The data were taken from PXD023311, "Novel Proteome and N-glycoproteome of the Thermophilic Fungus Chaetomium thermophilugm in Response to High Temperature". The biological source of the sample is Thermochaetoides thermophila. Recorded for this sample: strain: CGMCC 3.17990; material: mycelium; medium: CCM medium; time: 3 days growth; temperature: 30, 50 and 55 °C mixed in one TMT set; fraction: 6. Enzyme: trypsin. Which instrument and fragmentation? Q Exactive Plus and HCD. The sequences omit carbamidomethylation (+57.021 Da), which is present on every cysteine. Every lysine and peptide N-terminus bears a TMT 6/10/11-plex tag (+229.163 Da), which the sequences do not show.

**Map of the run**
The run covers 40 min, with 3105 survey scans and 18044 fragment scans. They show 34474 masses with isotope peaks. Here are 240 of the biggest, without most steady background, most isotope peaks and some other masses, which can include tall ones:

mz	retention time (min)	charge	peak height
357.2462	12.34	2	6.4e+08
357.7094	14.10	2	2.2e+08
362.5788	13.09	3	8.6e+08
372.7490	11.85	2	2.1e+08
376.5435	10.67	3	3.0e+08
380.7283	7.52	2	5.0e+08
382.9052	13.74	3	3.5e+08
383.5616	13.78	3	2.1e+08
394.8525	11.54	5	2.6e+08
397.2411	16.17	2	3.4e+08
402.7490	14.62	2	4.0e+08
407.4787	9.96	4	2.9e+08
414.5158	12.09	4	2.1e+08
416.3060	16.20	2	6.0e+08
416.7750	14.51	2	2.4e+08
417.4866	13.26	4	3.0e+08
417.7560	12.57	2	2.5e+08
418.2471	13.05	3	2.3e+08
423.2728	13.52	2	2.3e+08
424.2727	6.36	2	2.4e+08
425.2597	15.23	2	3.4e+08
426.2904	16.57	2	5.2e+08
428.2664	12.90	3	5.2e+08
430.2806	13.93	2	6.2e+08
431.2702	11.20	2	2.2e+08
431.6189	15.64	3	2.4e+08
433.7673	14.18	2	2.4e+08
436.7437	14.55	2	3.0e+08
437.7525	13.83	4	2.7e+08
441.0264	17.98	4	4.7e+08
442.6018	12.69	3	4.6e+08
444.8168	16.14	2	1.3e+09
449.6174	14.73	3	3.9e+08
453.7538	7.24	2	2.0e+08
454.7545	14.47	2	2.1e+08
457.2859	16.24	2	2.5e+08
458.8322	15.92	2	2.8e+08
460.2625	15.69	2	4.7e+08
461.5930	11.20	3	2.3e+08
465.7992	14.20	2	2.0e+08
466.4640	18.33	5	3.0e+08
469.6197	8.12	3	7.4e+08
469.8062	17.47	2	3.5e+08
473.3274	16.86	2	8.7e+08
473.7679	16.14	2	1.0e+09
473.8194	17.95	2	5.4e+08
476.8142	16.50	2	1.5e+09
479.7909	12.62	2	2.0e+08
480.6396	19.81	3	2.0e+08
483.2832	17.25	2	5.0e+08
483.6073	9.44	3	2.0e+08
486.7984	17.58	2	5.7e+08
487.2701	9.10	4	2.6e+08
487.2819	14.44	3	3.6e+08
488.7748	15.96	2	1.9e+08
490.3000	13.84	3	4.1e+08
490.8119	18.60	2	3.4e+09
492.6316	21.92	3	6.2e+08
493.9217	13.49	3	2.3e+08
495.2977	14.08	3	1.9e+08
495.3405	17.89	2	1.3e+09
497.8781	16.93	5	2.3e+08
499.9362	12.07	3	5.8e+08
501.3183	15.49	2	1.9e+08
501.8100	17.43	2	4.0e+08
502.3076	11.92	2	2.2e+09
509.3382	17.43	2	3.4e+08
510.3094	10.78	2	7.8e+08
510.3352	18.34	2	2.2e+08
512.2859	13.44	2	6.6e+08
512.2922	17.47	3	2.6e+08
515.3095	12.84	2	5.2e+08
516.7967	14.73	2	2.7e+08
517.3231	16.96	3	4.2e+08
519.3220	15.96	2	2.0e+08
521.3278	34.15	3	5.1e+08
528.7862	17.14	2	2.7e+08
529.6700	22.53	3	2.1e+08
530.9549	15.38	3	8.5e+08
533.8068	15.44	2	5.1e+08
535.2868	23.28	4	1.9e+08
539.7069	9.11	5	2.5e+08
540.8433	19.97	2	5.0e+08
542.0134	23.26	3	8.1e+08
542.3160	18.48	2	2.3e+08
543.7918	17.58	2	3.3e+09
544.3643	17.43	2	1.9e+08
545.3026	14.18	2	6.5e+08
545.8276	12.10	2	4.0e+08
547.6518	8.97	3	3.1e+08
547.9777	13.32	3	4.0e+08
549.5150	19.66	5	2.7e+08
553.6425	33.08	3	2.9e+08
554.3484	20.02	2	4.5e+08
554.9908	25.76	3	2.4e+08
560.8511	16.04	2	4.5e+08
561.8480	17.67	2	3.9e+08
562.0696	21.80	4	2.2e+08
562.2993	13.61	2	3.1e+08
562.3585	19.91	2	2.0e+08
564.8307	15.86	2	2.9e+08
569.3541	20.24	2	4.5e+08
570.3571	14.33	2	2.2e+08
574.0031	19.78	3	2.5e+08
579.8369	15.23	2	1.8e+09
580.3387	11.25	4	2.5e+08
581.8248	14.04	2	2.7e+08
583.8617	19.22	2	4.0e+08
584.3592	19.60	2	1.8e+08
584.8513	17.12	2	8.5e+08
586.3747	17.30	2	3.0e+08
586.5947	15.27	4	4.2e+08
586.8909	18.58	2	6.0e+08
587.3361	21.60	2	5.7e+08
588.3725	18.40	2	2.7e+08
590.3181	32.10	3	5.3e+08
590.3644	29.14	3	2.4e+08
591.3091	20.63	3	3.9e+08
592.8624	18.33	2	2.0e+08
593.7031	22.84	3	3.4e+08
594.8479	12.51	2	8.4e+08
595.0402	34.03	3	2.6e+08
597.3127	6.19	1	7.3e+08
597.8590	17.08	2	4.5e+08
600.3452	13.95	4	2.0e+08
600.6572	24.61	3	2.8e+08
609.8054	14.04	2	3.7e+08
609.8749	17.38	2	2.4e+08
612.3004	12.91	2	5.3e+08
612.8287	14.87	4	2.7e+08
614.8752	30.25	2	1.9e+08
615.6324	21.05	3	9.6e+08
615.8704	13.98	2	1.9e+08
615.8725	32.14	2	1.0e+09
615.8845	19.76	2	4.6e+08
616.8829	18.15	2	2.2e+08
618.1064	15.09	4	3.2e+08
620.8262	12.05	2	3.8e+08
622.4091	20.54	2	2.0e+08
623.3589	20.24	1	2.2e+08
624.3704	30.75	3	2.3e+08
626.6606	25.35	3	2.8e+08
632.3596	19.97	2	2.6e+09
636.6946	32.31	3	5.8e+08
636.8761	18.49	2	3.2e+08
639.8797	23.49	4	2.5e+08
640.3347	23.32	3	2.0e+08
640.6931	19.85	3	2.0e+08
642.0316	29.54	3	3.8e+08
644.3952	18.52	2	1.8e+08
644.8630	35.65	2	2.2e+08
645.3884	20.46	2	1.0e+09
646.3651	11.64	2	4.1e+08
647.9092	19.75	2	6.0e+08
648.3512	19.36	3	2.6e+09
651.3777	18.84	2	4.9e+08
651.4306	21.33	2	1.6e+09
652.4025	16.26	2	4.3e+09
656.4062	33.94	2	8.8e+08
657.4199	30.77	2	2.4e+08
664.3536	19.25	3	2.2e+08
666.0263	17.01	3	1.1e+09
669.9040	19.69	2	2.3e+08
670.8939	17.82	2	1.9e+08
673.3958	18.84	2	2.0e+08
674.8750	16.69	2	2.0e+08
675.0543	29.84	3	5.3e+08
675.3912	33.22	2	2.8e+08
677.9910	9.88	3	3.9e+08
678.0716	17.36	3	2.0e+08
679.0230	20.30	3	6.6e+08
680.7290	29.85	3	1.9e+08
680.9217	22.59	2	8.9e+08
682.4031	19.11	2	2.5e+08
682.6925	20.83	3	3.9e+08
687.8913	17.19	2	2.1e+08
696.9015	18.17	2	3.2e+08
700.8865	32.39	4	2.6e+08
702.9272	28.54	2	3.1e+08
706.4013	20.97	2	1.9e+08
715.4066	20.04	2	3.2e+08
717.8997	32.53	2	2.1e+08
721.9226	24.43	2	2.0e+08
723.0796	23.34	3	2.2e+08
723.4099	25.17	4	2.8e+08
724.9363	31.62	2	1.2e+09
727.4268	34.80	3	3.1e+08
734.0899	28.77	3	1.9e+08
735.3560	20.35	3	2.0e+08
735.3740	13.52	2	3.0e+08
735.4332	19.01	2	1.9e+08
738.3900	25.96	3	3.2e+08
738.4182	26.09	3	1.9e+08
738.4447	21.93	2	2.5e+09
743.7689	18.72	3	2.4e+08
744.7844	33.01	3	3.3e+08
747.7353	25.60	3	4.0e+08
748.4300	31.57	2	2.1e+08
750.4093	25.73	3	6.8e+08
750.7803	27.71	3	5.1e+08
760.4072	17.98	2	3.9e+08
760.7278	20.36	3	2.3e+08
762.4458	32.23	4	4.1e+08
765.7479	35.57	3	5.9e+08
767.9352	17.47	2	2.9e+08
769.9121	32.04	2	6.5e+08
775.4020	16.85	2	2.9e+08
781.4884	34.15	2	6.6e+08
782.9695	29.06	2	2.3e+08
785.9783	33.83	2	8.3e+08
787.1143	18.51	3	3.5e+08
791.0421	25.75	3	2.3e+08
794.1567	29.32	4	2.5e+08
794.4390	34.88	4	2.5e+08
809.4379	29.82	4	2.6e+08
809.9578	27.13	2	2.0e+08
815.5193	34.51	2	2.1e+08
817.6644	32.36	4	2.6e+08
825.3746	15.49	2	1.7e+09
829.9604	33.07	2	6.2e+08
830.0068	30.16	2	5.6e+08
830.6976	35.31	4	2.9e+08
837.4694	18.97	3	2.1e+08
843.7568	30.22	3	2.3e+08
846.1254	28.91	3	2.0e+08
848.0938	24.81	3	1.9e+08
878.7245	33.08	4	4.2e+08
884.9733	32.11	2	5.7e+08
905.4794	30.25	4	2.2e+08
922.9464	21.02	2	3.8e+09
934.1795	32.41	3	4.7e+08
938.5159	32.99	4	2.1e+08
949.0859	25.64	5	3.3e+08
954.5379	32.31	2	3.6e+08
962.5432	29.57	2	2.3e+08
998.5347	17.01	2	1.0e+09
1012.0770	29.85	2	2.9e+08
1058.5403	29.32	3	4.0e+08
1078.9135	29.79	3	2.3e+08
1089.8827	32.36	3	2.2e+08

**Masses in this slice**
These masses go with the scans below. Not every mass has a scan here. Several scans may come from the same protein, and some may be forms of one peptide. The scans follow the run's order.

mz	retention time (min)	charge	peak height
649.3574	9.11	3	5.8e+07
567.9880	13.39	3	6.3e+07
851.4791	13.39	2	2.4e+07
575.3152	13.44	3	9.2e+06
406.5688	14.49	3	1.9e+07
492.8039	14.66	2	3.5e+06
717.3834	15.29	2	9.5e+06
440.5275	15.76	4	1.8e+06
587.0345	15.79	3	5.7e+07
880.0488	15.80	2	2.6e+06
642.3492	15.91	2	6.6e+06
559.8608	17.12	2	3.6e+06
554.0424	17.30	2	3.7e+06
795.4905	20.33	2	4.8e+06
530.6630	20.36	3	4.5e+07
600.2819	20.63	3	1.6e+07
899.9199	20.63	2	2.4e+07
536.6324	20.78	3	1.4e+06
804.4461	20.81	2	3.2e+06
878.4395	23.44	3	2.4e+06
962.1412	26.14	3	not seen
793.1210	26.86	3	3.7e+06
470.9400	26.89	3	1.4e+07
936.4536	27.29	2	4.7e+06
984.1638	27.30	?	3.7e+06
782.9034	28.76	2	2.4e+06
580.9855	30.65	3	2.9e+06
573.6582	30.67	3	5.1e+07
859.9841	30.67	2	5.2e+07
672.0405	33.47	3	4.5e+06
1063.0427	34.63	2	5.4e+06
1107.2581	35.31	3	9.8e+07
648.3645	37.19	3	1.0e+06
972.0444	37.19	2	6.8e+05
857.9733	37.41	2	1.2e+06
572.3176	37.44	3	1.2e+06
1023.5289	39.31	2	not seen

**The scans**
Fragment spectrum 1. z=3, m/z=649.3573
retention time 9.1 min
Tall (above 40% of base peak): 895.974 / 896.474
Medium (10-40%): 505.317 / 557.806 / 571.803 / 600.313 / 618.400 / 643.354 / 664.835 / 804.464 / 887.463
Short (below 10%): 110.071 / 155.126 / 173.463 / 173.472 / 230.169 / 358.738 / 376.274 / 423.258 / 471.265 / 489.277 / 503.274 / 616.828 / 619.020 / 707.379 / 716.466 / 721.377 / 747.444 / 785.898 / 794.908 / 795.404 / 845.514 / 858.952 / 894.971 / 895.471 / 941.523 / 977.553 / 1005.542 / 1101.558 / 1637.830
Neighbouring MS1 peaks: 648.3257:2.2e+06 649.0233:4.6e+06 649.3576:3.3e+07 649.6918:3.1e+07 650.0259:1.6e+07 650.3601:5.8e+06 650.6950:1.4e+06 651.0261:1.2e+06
Call: unidentified

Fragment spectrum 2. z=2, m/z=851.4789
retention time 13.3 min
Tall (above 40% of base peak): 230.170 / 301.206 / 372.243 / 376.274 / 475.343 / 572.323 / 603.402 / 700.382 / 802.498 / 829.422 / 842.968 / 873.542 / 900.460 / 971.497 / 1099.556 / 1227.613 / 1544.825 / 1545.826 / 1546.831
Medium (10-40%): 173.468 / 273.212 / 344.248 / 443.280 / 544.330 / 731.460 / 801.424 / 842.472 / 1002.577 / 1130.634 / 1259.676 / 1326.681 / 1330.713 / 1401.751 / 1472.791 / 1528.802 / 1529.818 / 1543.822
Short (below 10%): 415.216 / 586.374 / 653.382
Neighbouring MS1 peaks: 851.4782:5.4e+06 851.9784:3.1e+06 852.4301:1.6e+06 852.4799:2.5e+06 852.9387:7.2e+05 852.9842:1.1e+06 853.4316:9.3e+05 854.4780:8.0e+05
Call: AAAEQEAAQQVK
Confidence: 0.99
Close rivals: -
Protein: MICOS complex subunit MIC60 (CTHT_0073820, G0SHY5, Chaetomium thermophilum)
Ions assigned:
230.170: intact tag
273.212: a1
301.206: b1
344.248: a2
372.243: b2
376.274: y1
443.280: b3
475.343: y2
544.330: a4
572.323: b4
586.374: y3-NH3
603.402: y3
700.382: b5
731.460: y4
801.424: a6
802.498: y5
829.422: b6
842.472: parent-H2O^2+
842.968: parent-NH3^2+
900.460: b7
971.497: b8
1002.577: y7
1099.556: b9
1130.634: y8
1227.613: b10
1259.676: y9
1326.681: b11
1330.713: y10
1401.751: y11

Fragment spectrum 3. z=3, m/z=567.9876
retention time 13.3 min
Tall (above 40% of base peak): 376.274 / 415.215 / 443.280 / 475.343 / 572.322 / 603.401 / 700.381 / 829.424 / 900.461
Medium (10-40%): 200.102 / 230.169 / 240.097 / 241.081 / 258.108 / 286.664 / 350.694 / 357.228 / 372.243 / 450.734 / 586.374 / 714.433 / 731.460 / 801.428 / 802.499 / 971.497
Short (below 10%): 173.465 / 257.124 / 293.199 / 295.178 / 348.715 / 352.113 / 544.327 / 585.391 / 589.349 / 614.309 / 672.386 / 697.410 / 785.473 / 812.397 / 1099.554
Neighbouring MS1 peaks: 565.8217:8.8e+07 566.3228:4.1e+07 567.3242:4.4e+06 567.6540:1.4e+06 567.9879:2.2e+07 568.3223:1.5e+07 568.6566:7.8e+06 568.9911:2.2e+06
The same neutral mass as scan 2, at another charge and at about the same time. Recurring here: scan 2's b7, b8, b9, y1, y2, y3, y4 and y5.
Call: AAAEQEAAQQVK
Confidence: 0.99
Close rivals: -
Protein: MICOS complex subunit MIC60 (CTHT_0073820, G0SHY5, Chaetomium thermophilum)
Ions assigned:
200.102: internal AQ
230.169: intact tag
240.097: internal EQ-H2O
257.124: internal QQ
258.108: internal EQ
372.243: b2
376.274: y1
443.280: b3
475.343: y2
544.327: a4
572.322: b4
585.391: y3-H2O
586.374: y3-NH3
603.401: y3
672.386: a5
700.381: b5
714.433: y4-NH3
731.460: y4
785.473: y5-NH3
801.428: a6
802.499: y5
812.397: b6-NH3
829.424: b6
900.461: b7
971.497: b8
1099.554: b9

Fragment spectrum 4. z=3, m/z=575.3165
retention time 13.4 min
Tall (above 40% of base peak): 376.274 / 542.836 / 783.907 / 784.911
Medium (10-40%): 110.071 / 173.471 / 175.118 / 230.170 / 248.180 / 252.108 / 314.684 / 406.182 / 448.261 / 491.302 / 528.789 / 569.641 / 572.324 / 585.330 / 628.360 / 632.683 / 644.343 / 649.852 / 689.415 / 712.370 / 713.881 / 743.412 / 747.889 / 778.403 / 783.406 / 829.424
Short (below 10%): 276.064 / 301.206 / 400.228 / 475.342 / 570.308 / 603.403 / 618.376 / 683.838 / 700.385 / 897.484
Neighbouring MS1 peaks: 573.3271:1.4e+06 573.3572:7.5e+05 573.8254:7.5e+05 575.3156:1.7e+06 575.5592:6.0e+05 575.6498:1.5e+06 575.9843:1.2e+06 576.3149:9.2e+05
Call: unknown

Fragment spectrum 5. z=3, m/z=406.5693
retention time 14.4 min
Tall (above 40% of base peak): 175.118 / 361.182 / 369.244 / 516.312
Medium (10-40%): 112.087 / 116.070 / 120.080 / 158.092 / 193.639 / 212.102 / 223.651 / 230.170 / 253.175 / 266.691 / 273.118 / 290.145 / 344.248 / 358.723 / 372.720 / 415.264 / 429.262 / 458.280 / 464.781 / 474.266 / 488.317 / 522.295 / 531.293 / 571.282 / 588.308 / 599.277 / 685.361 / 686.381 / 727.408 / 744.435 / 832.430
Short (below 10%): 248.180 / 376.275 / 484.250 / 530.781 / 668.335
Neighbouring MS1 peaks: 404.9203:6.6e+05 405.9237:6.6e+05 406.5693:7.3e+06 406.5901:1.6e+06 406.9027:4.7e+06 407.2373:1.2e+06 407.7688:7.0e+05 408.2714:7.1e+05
Call: RFPNIADR
Confidence: 0.99
Close rivals: -
Protein: MICOS complex subunit MIC60 (CTHT_0073820, G0SHY5, Chaetomium thermophilum)
Ions assigned:
112.087: immonium R-NH3
120.080: immonium F
158.092: y1-NH3
175.118: y1
193.639: b1^2+
212.102: internal PN
230.170: intact tag
273.118: y2-NH3
290.145: y2
361.182: y3
372.720: b4^2+
429.262: b5^2+
464.781: b6^2+
474.266: y4
516.312: b2-NH3
522.295: b7^2+
571.282: y5-NH3
588.308: y5
668.335: y6-NH3
685.361: y6
727.408: b4-NH3
744.435: b4
832.430: y7

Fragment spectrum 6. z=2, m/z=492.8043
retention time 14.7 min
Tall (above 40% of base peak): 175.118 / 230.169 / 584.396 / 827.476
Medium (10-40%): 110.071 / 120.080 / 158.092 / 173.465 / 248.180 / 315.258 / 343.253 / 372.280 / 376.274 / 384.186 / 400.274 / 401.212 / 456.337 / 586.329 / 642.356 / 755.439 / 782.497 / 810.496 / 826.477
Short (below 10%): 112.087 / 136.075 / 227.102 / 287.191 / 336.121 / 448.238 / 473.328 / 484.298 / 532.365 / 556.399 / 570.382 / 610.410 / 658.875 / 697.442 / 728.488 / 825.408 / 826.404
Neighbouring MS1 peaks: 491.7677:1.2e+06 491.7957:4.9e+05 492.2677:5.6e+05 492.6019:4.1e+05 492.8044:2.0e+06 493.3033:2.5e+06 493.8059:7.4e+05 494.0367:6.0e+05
Call: ILGAPER
Confidence: 0.80
Close rivals: -
Protein: ubiquitinyl hydrolase 1 (CTHT_0016620, G0S2B2, Chaetomium thermophilum), if the peptide is right
Ions assigned:
112.087: immonium R-NH3
158.092: y1-NH3
175.118: y1
227.102: internal PE
230.169: intact tag
315.258: a1
343.253: b1
384.186: y3-NH3
401.212: y3
456.337: b2
556.399: a4
584.396: b4
642.356: y6
782.497: a6
810.496: b6

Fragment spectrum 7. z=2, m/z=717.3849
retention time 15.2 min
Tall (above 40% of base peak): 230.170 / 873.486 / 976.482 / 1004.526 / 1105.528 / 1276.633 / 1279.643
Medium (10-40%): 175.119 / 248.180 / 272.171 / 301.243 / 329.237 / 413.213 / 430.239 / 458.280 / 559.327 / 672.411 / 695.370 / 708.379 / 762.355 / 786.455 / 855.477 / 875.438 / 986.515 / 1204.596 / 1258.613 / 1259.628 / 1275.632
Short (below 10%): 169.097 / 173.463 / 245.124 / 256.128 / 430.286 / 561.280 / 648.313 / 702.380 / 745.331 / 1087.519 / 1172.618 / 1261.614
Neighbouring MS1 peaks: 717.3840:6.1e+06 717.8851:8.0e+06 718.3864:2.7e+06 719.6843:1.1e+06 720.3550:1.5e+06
Call: VETINSMPASR
Confidence: 0.99
Close rivals: -
Protein: Uncharacterized protein (CTHT_0019780, G0S360, Chaetomium thermophilum)
Ions assigned:
169.097: internal PA
175.119: y1
230.170: intact tag
245.124: y2-NH3
256.128: internal PAS
301.243: a1
329.237: b1
413.213: y4-NH3
430.239: y4
430.286: a2
458.280: b2
559.327: b3
561.280: y5
648.313: y6
672.411: b4
708.379: parent-H2O^2+
745.331: y7-NH3
762.355: y7
786.455: b5
855.477: b6-H2O
873.486: b6
875.438: y8
976.482: y9
986.515: b7-H2O
1004.526: b7
1087.519: y10-H2O
1105.528: y10
1172.618: b9

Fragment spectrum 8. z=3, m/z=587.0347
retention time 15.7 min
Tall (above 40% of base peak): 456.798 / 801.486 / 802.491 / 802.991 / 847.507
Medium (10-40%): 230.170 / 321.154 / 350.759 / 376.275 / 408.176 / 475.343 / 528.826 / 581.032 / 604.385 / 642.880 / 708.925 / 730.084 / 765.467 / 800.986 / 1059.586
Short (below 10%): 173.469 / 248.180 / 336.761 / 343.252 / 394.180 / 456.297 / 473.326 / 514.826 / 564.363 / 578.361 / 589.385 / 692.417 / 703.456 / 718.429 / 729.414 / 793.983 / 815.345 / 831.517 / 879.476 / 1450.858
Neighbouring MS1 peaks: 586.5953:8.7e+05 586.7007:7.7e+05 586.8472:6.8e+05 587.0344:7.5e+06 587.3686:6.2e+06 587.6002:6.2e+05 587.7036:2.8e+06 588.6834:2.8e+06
Call: IKPDGSVEVK
Confidence: 0.99
Close rivals: -
Protein: Nucleolar protein 58 (CTHT_0006520, G0RYF6, Chaetomium thermophilum)
Ions assigned:
230.170: intact tag
343.252: b1
350.759: b2^2+
376.275: y1
456.798: b4^2+
475.343: y2
528.826: b6^2+
578.361: b7^2+
581.032: parent-H2O^3+
604.385: y3
642.880: b8^2+
692.417: b9^2+
703.456: y4
708.925: y9^2+
847.507: y6
1059.586: y8

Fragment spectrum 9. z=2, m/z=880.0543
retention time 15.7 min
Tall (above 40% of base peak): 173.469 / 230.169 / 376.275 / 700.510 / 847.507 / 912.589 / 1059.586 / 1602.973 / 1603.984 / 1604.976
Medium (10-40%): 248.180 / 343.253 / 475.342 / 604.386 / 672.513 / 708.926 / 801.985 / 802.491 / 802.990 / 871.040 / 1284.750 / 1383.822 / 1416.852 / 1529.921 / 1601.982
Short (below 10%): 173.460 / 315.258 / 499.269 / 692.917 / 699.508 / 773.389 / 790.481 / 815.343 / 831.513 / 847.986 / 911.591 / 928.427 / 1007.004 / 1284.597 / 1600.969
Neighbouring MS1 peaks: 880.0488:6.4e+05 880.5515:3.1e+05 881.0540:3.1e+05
The same neutral mass as scan 8, in a different charge state and at about the same time. Recurring here: scan 8's b1, y1, y2, y3, y6, y8 and y9^2+.
Call: IKPDGSVEVK
Confidence: 0.90
Close rivals: -
Protein: Nucleolar protein 58 (CTHT_0006520, G0RYF6, Chaetomium thermophilum)
Ions assigned:
230.169: intact tag
315.258: a1
343.253: b1
376.275: y1
475.342: y2
604.386: y3
672.513: a2
700.510: b2
708.926: y9^2+
790.481: y5
847.507: y6
871.040: parent-H2O^2+
912.589: b4
1059.586: y8
1284.750: b8
1383.822: b9
1416.852: y9

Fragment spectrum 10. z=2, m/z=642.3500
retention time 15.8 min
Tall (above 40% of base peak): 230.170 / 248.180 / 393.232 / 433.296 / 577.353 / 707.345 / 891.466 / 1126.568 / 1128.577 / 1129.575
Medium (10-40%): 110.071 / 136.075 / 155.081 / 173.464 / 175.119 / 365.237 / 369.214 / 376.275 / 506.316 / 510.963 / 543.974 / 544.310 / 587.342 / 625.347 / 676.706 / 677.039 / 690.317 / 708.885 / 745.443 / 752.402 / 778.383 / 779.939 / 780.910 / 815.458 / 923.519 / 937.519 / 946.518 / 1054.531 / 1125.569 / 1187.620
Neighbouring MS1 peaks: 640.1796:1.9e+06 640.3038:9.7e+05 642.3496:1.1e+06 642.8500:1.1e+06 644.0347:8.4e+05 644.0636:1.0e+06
Call: YLAPASGGYR
Confidence: 0.99
Close rivals: -
Protein: Protein PBN1 (CTHT_0022750, G0S4G7, Chaetomium thermophilum)
Ions assigned:
136.075: immonium Y
175.119: y1
230.170: intact tag
365.237: a1
393.232: b1
506.316: b2
577.353: b3
690.317: y7-NH3
707.345: y7
745.443: b5
778.383: y8
891.466: y9
946.518: b8

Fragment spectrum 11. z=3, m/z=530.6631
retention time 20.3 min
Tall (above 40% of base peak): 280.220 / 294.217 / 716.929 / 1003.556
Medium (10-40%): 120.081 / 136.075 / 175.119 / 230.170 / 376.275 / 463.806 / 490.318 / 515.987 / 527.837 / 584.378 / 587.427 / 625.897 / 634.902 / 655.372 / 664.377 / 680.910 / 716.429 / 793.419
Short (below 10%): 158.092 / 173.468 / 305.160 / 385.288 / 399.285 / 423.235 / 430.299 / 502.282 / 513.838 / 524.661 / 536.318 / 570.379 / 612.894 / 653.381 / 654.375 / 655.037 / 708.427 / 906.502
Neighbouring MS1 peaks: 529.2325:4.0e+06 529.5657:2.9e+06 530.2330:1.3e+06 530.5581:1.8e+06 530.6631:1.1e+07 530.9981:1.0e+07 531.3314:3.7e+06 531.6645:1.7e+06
Call: KPLEQITFR
Confidence: 0.99
Close rivals: -
Protein: DNA-directed RNA polymerase II subunit RPB9-like zinc ribbon domain-containing protein (CTHT_0021750, G0S3M1, Chaetomium thermophilum)
Ions assigned:
120.081: immonium F
158.092: y1-NH3
175.119: y1
230.170: intact tag
294.217: b1^2+
305.160: y2-NH3
399.285: b3^2+
423.235: y3
463.806: b4^2+
502.282: y8^2+
524.661: parent-H2O^3+
527.837: b5^2+
536.318: y4
584.378: b6^2+
587.427: b1
625.897: b7-H2O^2+
634.902: b7^2+
664.377: y5
793.419: y6
906.502: y7
1003.556: y8

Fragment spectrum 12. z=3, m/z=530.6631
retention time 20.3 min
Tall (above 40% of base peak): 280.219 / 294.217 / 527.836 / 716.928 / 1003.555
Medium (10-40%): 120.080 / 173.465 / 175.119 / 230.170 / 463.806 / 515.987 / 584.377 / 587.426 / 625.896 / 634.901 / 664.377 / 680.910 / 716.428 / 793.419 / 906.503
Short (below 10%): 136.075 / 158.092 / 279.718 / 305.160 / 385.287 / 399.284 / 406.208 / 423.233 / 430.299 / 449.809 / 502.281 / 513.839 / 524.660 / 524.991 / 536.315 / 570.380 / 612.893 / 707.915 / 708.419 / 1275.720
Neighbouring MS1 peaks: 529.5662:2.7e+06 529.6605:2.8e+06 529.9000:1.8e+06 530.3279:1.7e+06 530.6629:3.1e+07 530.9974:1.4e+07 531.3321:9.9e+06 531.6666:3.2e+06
The same precursor as scan 11 and at about the same time. The peaks in common include that scan's y1, y3, y4, y5, y6, y7, y8 and y8^2+.
Call: KPLEQITFR
Confidence: 0.99
Close rivals: -
Protein: DNA-directed RNA polymerase II subunit RPB9-like zinc ribbon domain-containing protein (CTHT_0021750, G0S3M1, Chaetomium thermophilum)
Ions assigned:
120.080: immonium F
158.092: y1-NH3
175.119: y1
230.170: intact tag
294.217: b1^2+
305.160: y2-NH3
399.284: b3^2+
406.208: y3-NH3
423.233: y3
463.806: b4^2+
502.281: y8^2+
524.660: parent-H2O^3+
524.991: parent-NH3^3+
527.836: b5^2+
536.315: y4
584.377: b6^2+
587.426: b1
625.896: b7-H2O^2+
634.901: b7^2+
664.377: y5
793.419: y6
906.503: y7
1003.555: y8

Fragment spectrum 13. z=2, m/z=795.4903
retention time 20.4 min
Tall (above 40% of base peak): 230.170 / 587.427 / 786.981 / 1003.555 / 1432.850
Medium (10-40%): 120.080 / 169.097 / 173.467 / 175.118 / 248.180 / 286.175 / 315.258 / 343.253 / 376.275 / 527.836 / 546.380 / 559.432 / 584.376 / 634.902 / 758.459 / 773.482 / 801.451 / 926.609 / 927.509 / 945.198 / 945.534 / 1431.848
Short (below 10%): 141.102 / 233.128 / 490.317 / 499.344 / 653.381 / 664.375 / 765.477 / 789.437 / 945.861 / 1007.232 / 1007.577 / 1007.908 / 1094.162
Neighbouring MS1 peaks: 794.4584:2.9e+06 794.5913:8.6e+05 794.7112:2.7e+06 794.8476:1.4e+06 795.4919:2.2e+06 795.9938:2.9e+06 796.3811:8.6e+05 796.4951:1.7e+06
Same neutral mass as scan 11, at another charge and at about the same time. Recurring here: scan 11's b1, b5^2+, b6^2+, b7^2+, y1, y5 and y8.
Call: KPLEQITFR
Confidence: 0.99
Close rivals: -
Protein: DNA-directed RNA polymerase II subunit RPB9-like zinc ribbon domain-containing protein (CTHT_0021750, G0S3M1, Chaetomium thermophilum)
Ions assigned:
120.080: immonium F
175.118: y1
230.170: intact tag
527.836: b5^2+
559.432: a1
584.376: b6^2+
587.427: b1
634.902: b7^2+
664.375: y5
786.981: parent-NH3^2+
926.609: b4
1003.555: y8

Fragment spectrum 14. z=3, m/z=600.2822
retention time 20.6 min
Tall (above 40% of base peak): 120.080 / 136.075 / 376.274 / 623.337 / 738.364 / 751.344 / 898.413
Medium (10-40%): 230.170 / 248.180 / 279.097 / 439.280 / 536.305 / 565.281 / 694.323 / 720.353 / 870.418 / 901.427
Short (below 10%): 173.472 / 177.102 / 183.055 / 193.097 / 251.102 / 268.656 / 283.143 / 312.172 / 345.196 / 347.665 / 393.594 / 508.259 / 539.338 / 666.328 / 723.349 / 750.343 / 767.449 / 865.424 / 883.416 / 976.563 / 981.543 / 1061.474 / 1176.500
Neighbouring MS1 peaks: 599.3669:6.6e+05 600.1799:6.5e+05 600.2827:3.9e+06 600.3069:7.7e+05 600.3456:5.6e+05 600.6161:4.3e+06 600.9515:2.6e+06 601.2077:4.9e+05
Call: DYGEGFYDSCK
Confidence: 0.99
Close rivals: -
Protein: Hedgehog receptor-like protein (CTHT_0043300, G0SAS3, Chaetomium thermophilum)
Ions assigned:
120.080: immonium F
136.075: immonium Y
230.170: intact tag
251.102: internal YD-CO
268.656: y2^2+
279.097: internal YD
312.172: y3^2+
345.196: b1
376.274: y1
508.259: b2
536.305: y2
565.281: b3
623.337: y3
666.328: a4
694.323: b4
720.353: y4-H2O
723.349: a5
738.364: y4
751.344: b5
870.418: a6
883.416: y5-H2O
898.413: b6
901.427: y5
1061.474: b7
1176.500: b8

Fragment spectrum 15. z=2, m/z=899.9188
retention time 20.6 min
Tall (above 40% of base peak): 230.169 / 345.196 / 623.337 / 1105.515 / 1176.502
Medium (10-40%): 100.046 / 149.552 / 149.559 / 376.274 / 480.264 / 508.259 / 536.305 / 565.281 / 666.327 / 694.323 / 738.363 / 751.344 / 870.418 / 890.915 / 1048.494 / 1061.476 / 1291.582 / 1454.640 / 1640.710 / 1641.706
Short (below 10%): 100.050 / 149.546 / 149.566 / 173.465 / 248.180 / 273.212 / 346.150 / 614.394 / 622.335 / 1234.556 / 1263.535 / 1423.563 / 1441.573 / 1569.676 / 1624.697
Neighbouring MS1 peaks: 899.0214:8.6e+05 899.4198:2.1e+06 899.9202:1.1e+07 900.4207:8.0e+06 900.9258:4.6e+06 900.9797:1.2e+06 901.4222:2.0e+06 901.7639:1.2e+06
The same neutral mass as scan 14, at another charge and at about the same time. The peaks in common include that scan's b4, b5, b7, b8, y1, y2, y3 and y4.
Call: DYGEGFYDSCK
Confidence: 0.99
Close rivals: -
Protein: Hedgehog receptor-like protein (CTHT_0043300, G0SAS3, Chaetomium thermophilum)
Ions assigned:
230.169: intact tag
345.196: b1
376.274: y1
480.264: a2
508.259: b2
536.305: y2
565.281: b3
623.337: y3
666.327: a4
694.323: b4
738.363: y4
751.344: b5
890.915: parent-H2O^2+
1048.494: y6
1061.476: b7
1105.515: y7
1176.502: b8
1234.556: y8
1263.535: b9
1291.582: y9
1423.563: b10
1454.640: y10

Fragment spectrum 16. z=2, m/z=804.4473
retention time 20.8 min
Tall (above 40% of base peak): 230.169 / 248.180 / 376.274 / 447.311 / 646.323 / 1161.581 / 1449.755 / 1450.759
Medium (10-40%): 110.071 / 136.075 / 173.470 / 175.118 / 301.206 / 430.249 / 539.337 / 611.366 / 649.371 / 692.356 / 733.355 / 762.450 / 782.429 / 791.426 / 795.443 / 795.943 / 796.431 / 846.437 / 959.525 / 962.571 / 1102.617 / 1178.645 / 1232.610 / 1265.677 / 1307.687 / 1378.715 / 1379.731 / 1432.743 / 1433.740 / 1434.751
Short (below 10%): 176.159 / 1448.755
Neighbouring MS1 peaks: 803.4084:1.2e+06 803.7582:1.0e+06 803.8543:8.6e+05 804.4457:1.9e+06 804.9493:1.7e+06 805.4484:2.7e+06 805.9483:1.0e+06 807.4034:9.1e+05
Call: AETDSLLSDAK
Confidence: 0.99
Close rivals: -
Protein: HTH myb-type domain-containing protein (CTHT_0006580, G0RYG2, Chaetomium thermophilum)
Ions assigned:
230.169: intact tag
301.206: b1
376.274: y1
430.249: b2
447.311: y2
646.323: b4
649.371: y4
733.355: b5
762.450: y5
795.443: parent-H2O^2+
795.943: parent-H2O^2+ isotope
846.437: b6
959.525: b7
962.571: y7
1161.581: b9
1178.645: y9
1232.610: b10
1307.687: y10

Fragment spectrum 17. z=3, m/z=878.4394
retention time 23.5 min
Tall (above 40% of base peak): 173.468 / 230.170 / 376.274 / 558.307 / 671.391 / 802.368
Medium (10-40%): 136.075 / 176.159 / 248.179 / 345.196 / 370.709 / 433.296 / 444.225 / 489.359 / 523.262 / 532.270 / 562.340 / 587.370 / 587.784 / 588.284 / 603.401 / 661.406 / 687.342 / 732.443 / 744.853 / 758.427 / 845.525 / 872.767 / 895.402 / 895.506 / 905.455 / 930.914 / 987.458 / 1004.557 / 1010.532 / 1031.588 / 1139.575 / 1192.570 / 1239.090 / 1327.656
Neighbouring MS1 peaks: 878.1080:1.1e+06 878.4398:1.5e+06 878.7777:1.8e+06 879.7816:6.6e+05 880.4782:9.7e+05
Call: AAADISM[+15.9949]GTEISTEDYENIK at M+1
Confidence: 0.99
Close rivals: -
Protein: Nucleolar protein 58 (CTHT_0006520, G0RYF6, Chaetomium thermophilum)
Ions assigned:
136.075: immonium Y
230.170: intact tag
376.274: y1
489.359: y2
558.307: b4
603.401: y3
671.391: b5
732.443: y4
758.427: b6
895.506: y5
905.455: b7
1010.532: y6
1139.575: y7
1192.570: b10
1327.656: y9

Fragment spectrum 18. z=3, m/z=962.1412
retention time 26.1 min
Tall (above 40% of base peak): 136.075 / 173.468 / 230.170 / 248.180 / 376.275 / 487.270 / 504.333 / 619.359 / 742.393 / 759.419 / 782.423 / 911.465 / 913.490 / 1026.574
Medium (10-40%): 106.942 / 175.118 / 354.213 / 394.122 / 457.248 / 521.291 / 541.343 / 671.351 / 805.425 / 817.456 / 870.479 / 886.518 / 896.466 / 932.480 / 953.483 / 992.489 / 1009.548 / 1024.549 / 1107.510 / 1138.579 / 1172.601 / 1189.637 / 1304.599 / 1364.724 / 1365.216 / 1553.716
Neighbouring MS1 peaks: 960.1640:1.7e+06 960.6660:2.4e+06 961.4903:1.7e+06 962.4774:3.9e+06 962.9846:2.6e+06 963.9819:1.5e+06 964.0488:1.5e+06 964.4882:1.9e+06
Call: none found
A peptide near this m/z would explain some peaks: SGFVEQDDFEGLPVR (2+, m/z 962.49): y1 175.118, b3 521.291, y5 541.343, y7 817.456, y8 932.480, b7 992.489, b8 1107.510

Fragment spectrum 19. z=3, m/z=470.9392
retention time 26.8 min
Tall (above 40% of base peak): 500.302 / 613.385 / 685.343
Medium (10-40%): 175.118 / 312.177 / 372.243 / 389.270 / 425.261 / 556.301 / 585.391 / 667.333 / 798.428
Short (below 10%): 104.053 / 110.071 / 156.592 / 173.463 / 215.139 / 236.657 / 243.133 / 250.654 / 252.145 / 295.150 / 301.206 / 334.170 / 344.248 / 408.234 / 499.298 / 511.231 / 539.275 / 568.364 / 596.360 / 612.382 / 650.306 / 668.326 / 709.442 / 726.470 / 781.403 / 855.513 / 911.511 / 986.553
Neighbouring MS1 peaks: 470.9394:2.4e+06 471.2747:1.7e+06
Call: AAQLLEMIHR
Confidence: 0.99
Close rivals: -
Protein: Mitochondrial GTPase 2-like protein (CTHT_0030040, G0S8I8, Chaetomium thermophilum)
Ions assigned:
104.053: immonium M
110.071: immonium H
156.592: y2^2+
175.118: y1
215.139: internal LE-CO
243.133: internal LE
295.150: y2-NH3
301.206: b1
312.177: y2
334.170: y5-H2O^2+
344.248: a2
372.243: b2
408.234: y3-NH3
425.261: y3
500.302: b3
511.231: internal EMIH
539.275: y4-NH3
556.301: y4
585.391: a4
596.360: b4-NH3
613.385: b4
667.333: y5-H2O
685.343: y5
709.442: b5-NH3
726.470: b5
781.403: y6-NH3
798.428: y6
855.513: b6
911.511: y7
986.553: b7

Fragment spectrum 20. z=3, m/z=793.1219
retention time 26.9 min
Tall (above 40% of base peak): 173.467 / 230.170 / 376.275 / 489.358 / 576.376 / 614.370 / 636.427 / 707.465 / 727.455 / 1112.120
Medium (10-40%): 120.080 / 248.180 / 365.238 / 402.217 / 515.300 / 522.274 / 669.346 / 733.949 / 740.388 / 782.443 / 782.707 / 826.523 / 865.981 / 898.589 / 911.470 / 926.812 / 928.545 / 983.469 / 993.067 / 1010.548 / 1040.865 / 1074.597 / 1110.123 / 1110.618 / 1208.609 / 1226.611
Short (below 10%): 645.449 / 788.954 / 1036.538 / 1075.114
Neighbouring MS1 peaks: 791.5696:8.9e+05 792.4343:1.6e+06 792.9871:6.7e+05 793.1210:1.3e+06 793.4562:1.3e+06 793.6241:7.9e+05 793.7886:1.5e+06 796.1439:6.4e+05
Call: YEFIEVSEPRPGVGLVK
Confidence: 0.95
Close rivals: -
Protein: Probable enoyl-CoA hydratase, mitochondrial (CTHT_0070770, G0SFG9, Chaetomium thermophilum)
Ions assigned:
120.080: immonium F
230.170: intact tag
365.238: a1
376.275: y1
522.274: b2
576.376: y9^2+
645.449: y4
669.346: b3
733.949: y12^2+
740.388: b10^2+
898.589: y7
911.470: b5
928.545: y15^2+
993.067: y16^2+
1010.548: b6
1208.609: b8-H2O
1226.611: b8

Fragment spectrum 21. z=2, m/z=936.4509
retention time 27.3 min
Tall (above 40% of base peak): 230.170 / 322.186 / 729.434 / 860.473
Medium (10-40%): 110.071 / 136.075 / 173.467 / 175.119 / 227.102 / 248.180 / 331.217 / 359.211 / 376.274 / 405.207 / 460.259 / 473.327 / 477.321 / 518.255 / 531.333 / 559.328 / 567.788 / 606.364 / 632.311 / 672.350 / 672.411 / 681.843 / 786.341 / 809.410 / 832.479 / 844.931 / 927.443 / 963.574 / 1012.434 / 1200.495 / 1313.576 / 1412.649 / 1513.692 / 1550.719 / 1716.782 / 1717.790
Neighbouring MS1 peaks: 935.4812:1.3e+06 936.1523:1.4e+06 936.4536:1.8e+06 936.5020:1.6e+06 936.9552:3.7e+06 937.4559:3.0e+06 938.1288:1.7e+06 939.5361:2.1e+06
Call: ETVLGMPEGYEDFR
Confidence: 0.99
Close rivals: -
Protein: chitinase (CTHT_0017780, G0S2M6, Chaetomium thermophilum)
Ions assigned:
136.075: immonium Y
175.119: y1
227.102: internal PE
230.170: intact tag
322.186: y2
331.217: a1
359.211: b1
460.259: b2
531.333: a3
559.328: b3
672.411: b4
729.434: b5
786.341: y6
832.479: a6
860.473: b6
927.443: parent-H2O^2+
1012.434: y8
1200.495: y10
1313.576: y11
1412.649: y12
1513.692: y13
1550.719: b12

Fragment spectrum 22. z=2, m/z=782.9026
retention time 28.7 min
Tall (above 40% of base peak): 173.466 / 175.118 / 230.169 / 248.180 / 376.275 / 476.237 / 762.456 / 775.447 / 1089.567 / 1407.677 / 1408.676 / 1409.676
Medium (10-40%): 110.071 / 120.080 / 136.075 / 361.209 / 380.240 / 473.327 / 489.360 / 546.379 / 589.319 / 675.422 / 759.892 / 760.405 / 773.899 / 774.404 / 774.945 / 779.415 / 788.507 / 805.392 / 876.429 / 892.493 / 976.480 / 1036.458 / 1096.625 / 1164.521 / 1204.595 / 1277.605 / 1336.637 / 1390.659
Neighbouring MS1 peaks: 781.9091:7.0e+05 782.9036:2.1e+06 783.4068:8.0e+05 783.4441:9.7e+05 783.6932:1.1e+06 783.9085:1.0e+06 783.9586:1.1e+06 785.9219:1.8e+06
Call: MDLSEACQLLR
Confidence: 0.99
Close rivals: -
Protein: ubiquitinyl hydrolase 1 (CTHT_0016620, G0S2B2, Chaetomium thermophilum)
Ions assigned:
175.118: y1
230.169: intact tag
361.209: b1
476.237: b2
589.319: b3
760.405: y6
773.899: parent-H2O^2+
774.404: parent-H2O^2+ isotope
805.392: b5
876.429: b6
976.480: y8
1036.458: b7
1089.567: y9
1164.521: b8
1204.595: y10
1277.605: b9

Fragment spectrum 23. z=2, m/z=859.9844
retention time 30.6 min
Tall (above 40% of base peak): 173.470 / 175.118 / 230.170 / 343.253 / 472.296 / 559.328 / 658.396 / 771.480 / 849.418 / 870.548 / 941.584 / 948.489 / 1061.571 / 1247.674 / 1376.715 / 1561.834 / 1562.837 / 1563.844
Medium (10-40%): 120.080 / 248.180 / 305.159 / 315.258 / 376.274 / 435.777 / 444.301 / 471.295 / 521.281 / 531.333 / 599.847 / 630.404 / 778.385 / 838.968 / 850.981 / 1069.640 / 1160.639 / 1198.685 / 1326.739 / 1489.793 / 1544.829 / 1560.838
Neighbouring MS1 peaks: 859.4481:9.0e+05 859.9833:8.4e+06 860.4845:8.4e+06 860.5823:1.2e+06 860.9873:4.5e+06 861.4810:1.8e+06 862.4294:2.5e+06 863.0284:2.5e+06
Call: LESVIVAQEQAFR
Confidence: 0.99
Close rivals: -
Protein: MICOS complex subunit MIC60 (CTHT_0073820, G0SHY5, Chaetomium thermophilum)
Ions assigned:
120.080: immonium F
175.118: y1
230.170: intact tag
305.159: y2-NH3
315.258: a1
343.253: b1
444.301: a2
472.296: b2
521.281: y4
531.333: a3
559.328: b3
630.404: a4
658.396: b4
771.480: b5
778.385: y6
849.418: y7
850.981: parent-H2O^2+
870.548: b6
941.584: b7
948.489: y8
1061.571: y9
1069.640: b8
1160.639: y10
1198.685: b9
1247.674: y11
1326.739: b10
1376.715: y12

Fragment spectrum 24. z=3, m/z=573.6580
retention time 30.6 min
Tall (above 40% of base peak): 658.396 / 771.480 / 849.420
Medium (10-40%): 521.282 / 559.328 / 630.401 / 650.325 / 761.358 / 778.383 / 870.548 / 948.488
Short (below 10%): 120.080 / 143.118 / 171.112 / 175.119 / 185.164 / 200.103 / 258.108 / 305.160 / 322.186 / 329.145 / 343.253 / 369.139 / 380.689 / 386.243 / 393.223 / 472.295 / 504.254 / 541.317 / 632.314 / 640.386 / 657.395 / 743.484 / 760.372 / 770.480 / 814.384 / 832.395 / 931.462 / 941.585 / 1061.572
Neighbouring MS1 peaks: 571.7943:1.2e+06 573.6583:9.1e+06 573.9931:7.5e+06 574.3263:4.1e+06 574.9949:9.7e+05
The same neutral mass as scan 23, in a different charge state and at about the same time. The peaks in common include scan 23's b6, b7, y1, y4, y6, y7, y8 and y9.
Call: LESVIVAQEQAFR
Confidence: 0.99
Close rivals: -
Protein: MICOS complex subunit MIC60 (CTHT_0073820, G0SHY5, Chaetomium thermophilum)
Ions assigned:
120.080: immonium F
143.118: internal VA-CO
171.112: internal VA
175.119: y1
200.103: internal AQ
258.108: internal QE
305.160: y2-NH3
322.186: y2
329.145: internal AQE
343.253: b1
380.689: y6-H2O^2+
393.223: y3
472.295: b2
504.254: y4-NH3
521.282: y4
541.317: b3-H2O
559.328: b3
630.401: a4
632.314: y5-H2O
640.386: b4-H2O
650.325: y5
658.396: b4
743.484: a5
760.372: y6-H2O
761.358: y6-NH3
771.480: b5
778.383: y6
832.395: y7-NH3
849.420: y7
870.548: b6
931.462: y8-NH3
941.585: b7
948.488: y8
1061.572: y9

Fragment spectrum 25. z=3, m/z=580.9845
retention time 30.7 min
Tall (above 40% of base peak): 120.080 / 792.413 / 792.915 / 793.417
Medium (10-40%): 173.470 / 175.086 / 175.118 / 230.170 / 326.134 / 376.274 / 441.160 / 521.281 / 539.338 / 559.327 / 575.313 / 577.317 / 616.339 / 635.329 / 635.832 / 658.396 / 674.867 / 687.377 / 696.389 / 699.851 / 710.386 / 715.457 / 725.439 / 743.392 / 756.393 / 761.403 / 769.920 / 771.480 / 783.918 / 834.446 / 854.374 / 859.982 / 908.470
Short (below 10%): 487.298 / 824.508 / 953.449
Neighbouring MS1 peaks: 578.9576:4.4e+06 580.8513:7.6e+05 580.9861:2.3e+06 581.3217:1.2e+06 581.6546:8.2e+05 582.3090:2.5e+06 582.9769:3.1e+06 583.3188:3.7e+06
Relative to scan 23, this peptide measures about 21.98 Da heavier. Recurring here: that scan's b3, b4, b5, y1 and y4.
Call: LESVIVAQEQAFR with a sodium ion in place of a proton (+21.982 Da); the site is not settled
Confidence: 0.90
Close rivals: -
Protein: MICOS complex subunit MIC60 (CTHT_0073820, G0SHY5, Chaetomium thermophilum)
Ions assigned:
120.080: immonium F
175.118: y1
230.170: intact tag
521.281: y4
559.327: b3
575.313: parent-NH3^3+
635.329: y11^2+
635.832: y11^2+ isotope
658.396: b4
699.851: y12^2+
771.480: b5
854.374: y7-NH3
953.449: y8-NH3

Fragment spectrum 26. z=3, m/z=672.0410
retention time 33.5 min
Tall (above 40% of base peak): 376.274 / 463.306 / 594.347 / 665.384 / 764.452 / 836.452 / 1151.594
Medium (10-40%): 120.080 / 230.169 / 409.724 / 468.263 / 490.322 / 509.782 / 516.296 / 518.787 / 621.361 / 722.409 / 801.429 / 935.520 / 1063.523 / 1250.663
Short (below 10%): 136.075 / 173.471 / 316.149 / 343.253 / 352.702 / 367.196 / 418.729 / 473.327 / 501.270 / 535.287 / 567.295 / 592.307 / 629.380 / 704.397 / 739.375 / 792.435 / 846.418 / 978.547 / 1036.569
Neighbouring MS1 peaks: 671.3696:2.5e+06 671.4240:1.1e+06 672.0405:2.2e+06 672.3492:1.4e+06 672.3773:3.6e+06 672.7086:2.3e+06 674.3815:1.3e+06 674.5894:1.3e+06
Call: IFMTNVTDVVAMSK
Confidence: 0.99
Close rivals: -
Protein: Uncharacterized protein (CTHT_0019780, G0S360, Chaetomium thermophilum)
Ions assigned:
120.080: immonium F
230.169: intact tag
316.149: internal VTD
343.253: b1
376.274: y1
463.306: y2
490.322: b2
594.347: y3
621.361: b3
665.384: y4
704.397: b4-H2O
722.409: b4
764.452: y5
836.452: b5
935.520: b6
978.547: y7
1036.569: b7
1151.594: b8
1250.663: b9

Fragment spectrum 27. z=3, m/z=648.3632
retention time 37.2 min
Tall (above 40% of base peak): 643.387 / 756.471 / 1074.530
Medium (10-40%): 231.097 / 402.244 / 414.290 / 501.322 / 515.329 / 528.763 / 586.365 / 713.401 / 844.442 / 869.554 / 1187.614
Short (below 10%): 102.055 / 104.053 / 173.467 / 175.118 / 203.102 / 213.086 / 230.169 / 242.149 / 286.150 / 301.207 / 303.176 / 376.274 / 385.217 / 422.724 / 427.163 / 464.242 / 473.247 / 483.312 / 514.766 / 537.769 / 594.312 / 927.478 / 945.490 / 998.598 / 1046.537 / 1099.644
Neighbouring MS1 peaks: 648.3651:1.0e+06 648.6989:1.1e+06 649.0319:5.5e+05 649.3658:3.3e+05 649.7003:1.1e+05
Call: AISPN[+0.9840]MTELIGALVGAR
Confidence: 0.98
Close rivals: -
Protein: Nucleolar protein 58 (CTHT_0006520, G0RYF6, Chaetomium thermophilum)
Ions assigned:
102.055: immonium E
104.053: immonium M
175.118: y1
203.102: internal TE-CO
213.086: internal PN[+0.9840]
230.169: intact tag
231.097: internal TE
242.149: internal IGA
286.150: y3-NH3
301.207: b1
303.176: y3
385.217: y4-NH3
402.244: y4
414.290: b2
483.312: b3-H2O
501.322: b3
515.329: y5
586.365: y6
643.387: y7
713.401: b5
756.471: y8
844.442: b6
869.554: y9
927.478: b7-H2O
945.490: b7
998.598: y10
1046.537: a8
1074.530: b8
1099.644: y11
1187.614: b9

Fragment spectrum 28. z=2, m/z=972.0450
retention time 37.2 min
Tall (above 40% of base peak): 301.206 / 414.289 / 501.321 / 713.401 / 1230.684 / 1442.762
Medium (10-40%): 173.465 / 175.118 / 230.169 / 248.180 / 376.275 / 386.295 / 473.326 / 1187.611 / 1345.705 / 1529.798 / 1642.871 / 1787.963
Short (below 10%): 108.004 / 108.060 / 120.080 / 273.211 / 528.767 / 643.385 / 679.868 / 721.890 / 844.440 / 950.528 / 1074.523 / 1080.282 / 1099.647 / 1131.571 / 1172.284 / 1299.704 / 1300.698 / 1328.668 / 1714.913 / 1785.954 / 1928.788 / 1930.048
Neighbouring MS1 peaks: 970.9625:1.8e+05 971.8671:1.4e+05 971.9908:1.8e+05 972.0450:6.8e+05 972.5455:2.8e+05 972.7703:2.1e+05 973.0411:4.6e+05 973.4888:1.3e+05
The same neutral mass as scan 27, at another charge and at about the same time. Recurring here: that scan's b3, b5, b6, b8, b9, y1, y7 and y11.
Call: AISPN[+0.9840]MTELIGALVGAR
Confidence: 0.99
Close rivals: -
Protein: Nucleolar protein 58 (CTHT_0006520, G0RYF6, Chaetomium thermophilum)
Ions assigned:
175.118: y1
230.169: intact tag
273.211: a1
301.206: b1
386.295: a2
414.289: b2
473.326: a3
501.321: b3
643.385: y7
713.401: b5
721.890: y14^2+
844.440: b6
1074.523: b8
1099.647: y11
1187.611: b9
1230.684: y12
1300.698: b10
1345.705: y13
1442.762: y14
1529.798: y15
1642.871: y16

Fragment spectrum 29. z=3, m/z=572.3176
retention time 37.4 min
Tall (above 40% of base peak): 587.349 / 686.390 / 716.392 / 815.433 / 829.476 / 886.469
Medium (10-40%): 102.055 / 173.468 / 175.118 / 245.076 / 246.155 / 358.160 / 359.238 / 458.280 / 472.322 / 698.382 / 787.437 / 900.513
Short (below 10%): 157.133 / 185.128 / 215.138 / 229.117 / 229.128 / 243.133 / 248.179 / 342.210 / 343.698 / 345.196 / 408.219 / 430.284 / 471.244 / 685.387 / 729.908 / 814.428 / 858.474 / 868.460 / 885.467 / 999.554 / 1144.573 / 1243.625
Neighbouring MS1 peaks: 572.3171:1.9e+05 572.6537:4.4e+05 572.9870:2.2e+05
Call: DLLDEALEDLIAR
Confidence: 0.99
Close rivals: -
Protein: Uncharacterized protein (CTHT_0019780, G0S360, Chaetomium thermophilum)
Ions assigned:
102.055: immonium E
157.133: internal AL-CO
175.118: y1
185.128: internal AL
215.138: internal LE-CO
229.117: internal LD
229.128: y2-NH3
243.133: internal LE
245.076: internal DE
246.155: y2
342.210: y3-NH3
345.196: b1
358.160: internal LDE
359.238: y3
430.284: a2
458.280: b2
471.244: internal LLDE
472.322: y4
587.349: y5
686.390: b4
698.382: y6-H2O
716.392: y6
787.437: a5
815.433: b5
829.476: y7
858.474: a6
868.460: b6-H2O
886.469: b6
900.513: y8
999.554: b7
1144.573: y10
1243.625: b9

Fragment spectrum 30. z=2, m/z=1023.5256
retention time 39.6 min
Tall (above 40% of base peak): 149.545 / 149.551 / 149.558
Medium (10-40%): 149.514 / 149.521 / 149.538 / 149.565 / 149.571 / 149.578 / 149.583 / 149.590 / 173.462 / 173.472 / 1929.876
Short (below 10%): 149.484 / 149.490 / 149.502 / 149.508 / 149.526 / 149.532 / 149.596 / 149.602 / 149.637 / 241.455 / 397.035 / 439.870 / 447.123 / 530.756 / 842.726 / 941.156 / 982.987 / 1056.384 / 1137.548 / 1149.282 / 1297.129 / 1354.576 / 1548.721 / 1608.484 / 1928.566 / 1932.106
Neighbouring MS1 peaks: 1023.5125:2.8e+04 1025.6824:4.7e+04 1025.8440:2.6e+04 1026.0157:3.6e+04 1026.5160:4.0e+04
Call: unassigned

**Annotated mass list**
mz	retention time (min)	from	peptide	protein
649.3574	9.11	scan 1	unknown	-
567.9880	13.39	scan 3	AAAEQEAAQQVK	MICOS complex subunit MIC60 (G0SHY5)
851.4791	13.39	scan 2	AAAEQEAAQQVK	MICOS complex subunit MIC60 (G0SHY5)
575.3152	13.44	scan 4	unknown	-
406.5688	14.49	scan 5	RFPNIADR	MICOS complex subunit MIC60 (G0SHY5)
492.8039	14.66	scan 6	ILGAPER (uncertain)	ubiquitinyl hydrolase 1 (G0S2B2), if the peptide is right
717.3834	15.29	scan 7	VETINSMPASR	Uncharacterized protein (G0S360)
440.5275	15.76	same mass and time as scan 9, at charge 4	IKPDGSVEVK	Nucleolar protein 58 (G0RYF6)
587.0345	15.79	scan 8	IKPDGSVEVK	Nucleolar protein 58 (G0RYF6)
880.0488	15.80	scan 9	IKPDGSVEVK	Nucleolar protein 58 (G0RYF6)
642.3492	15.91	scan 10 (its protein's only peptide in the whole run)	YLAPASGGYR	Protein PBN1 (G0S4G7) (rests on one peptide)
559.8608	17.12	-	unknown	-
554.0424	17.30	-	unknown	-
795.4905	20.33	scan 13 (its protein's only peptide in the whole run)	KPLEQITFR	DNA-directed RNA polymerase II subunit RPB9-like zinc ribbon domain-containing protein (G0S3M1) (rests on one peptide)
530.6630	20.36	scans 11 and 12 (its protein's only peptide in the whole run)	KPLEQITFR	DNA-directed RNA polymerase II subunit RPB9-like zinc ribbon domain-containing protein (G0S3M1) (rests on one peptide)
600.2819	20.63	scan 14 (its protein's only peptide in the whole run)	DYGEGFYDSCK	Hedgehog receptor-like protein (G0SAS3) (rests on one peptide)
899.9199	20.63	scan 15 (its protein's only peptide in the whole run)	DYGEGFYDSCK	Hedgehog receptor-like protein (G0SAS3) (rests on one peptide)
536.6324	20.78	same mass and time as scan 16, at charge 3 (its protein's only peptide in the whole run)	AETDSLLSDAK	HTH myb-type domain-containing protein (G0RYG2) (rests on one peptide)
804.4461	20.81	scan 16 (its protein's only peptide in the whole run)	AETDSLLSDAK	HTH myb-type domain-containing protein (G0RYG2) (rests on one peptide)
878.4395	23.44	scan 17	AAADISM[+15.9949]GTEISTEDYENIK at M+1	Nucleolar protein 58 (G0RYF6)
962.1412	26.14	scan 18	unknown	-
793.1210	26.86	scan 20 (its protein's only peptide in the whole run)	YEFIEVSEPRPGVGLVK	Probable enoyl-CoA hydratase, mitochondrial (G0SFG9) (rests on one peptide)
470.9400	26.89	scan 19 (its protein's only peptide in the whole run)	AAQLLEMIHR	Mitochondrial GTPase 2-like protein (G0S8I8) (rests on one peptide)
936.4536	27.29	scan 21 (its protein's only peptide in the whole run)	ETVLGMPEGYEDFR	chitinase (G0S2M6) (rests on one peptide)
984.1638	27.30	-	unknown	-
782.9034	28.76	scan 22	MDLSEACQLLR	ubiquitinyl hydrolase 1 (G0S2B2)
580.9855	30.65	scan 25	LESVIVAQEQAFR with a sodium ion in place of a proton (+21.982 Da) (unlocalised)	MICOS complex subunit MIC60 (G0SHY5)
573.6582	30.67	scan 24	LESVIVAQEQAFR	MICOS complex subunit MIC60 (G0SHY5)
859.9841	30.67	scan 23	LESVIVAQEQAFR	MICOS complex subunit MIC60 (G0SHY5)
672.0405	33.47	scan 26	IFMTNVTDVVAMSK	Uncharacterized protein (G0S360)
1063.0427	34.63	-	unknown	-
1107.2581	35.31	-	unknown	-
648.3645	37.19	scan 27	AISPN[+0.9840]MTELIGALVGAR	Nucleolar protein 58 (G0RYF6)
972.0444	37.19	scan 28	AISPN[+0.9840]MTELIGALVGAR	Nucleolar protein 58 (G0RYF6)
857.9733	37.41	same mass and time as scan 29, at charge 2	DLLDEALEDLIAR	Uncharacterized protein (G0S360)
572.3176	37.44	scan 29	DLLDEALEDLIAR	Uncharacterized protein (G0S360)
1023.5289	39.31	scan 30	unknown	-

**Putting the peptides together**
- Scans 2, 3, 5, 23, 24 and 25: 3 peptides of MICOS complex subunit MIC60 (CTHT_0073820, G0SHY5, Chaetomium thermophilum). These scans cover residues 164-171, 373-384 and 401-413 of its 693 residues.
- Scans 7, 26 and 29: 3 peptides of Uncharacterized protein (CTHT_0019780, G0S360, Chaetomium thermophilum). These scans cover residues 272-282, 390-402 and 483-496 of its 1003 residues.
- Scans 8, 9, 17, 27 and 28: 3 peptides of Nucleolar protein 58 (CTHT_0006520, G0RYF6, Chaetomium thermophilum). These scans cover residues 239-258, 284-300 and 528-537 of its 582 residues.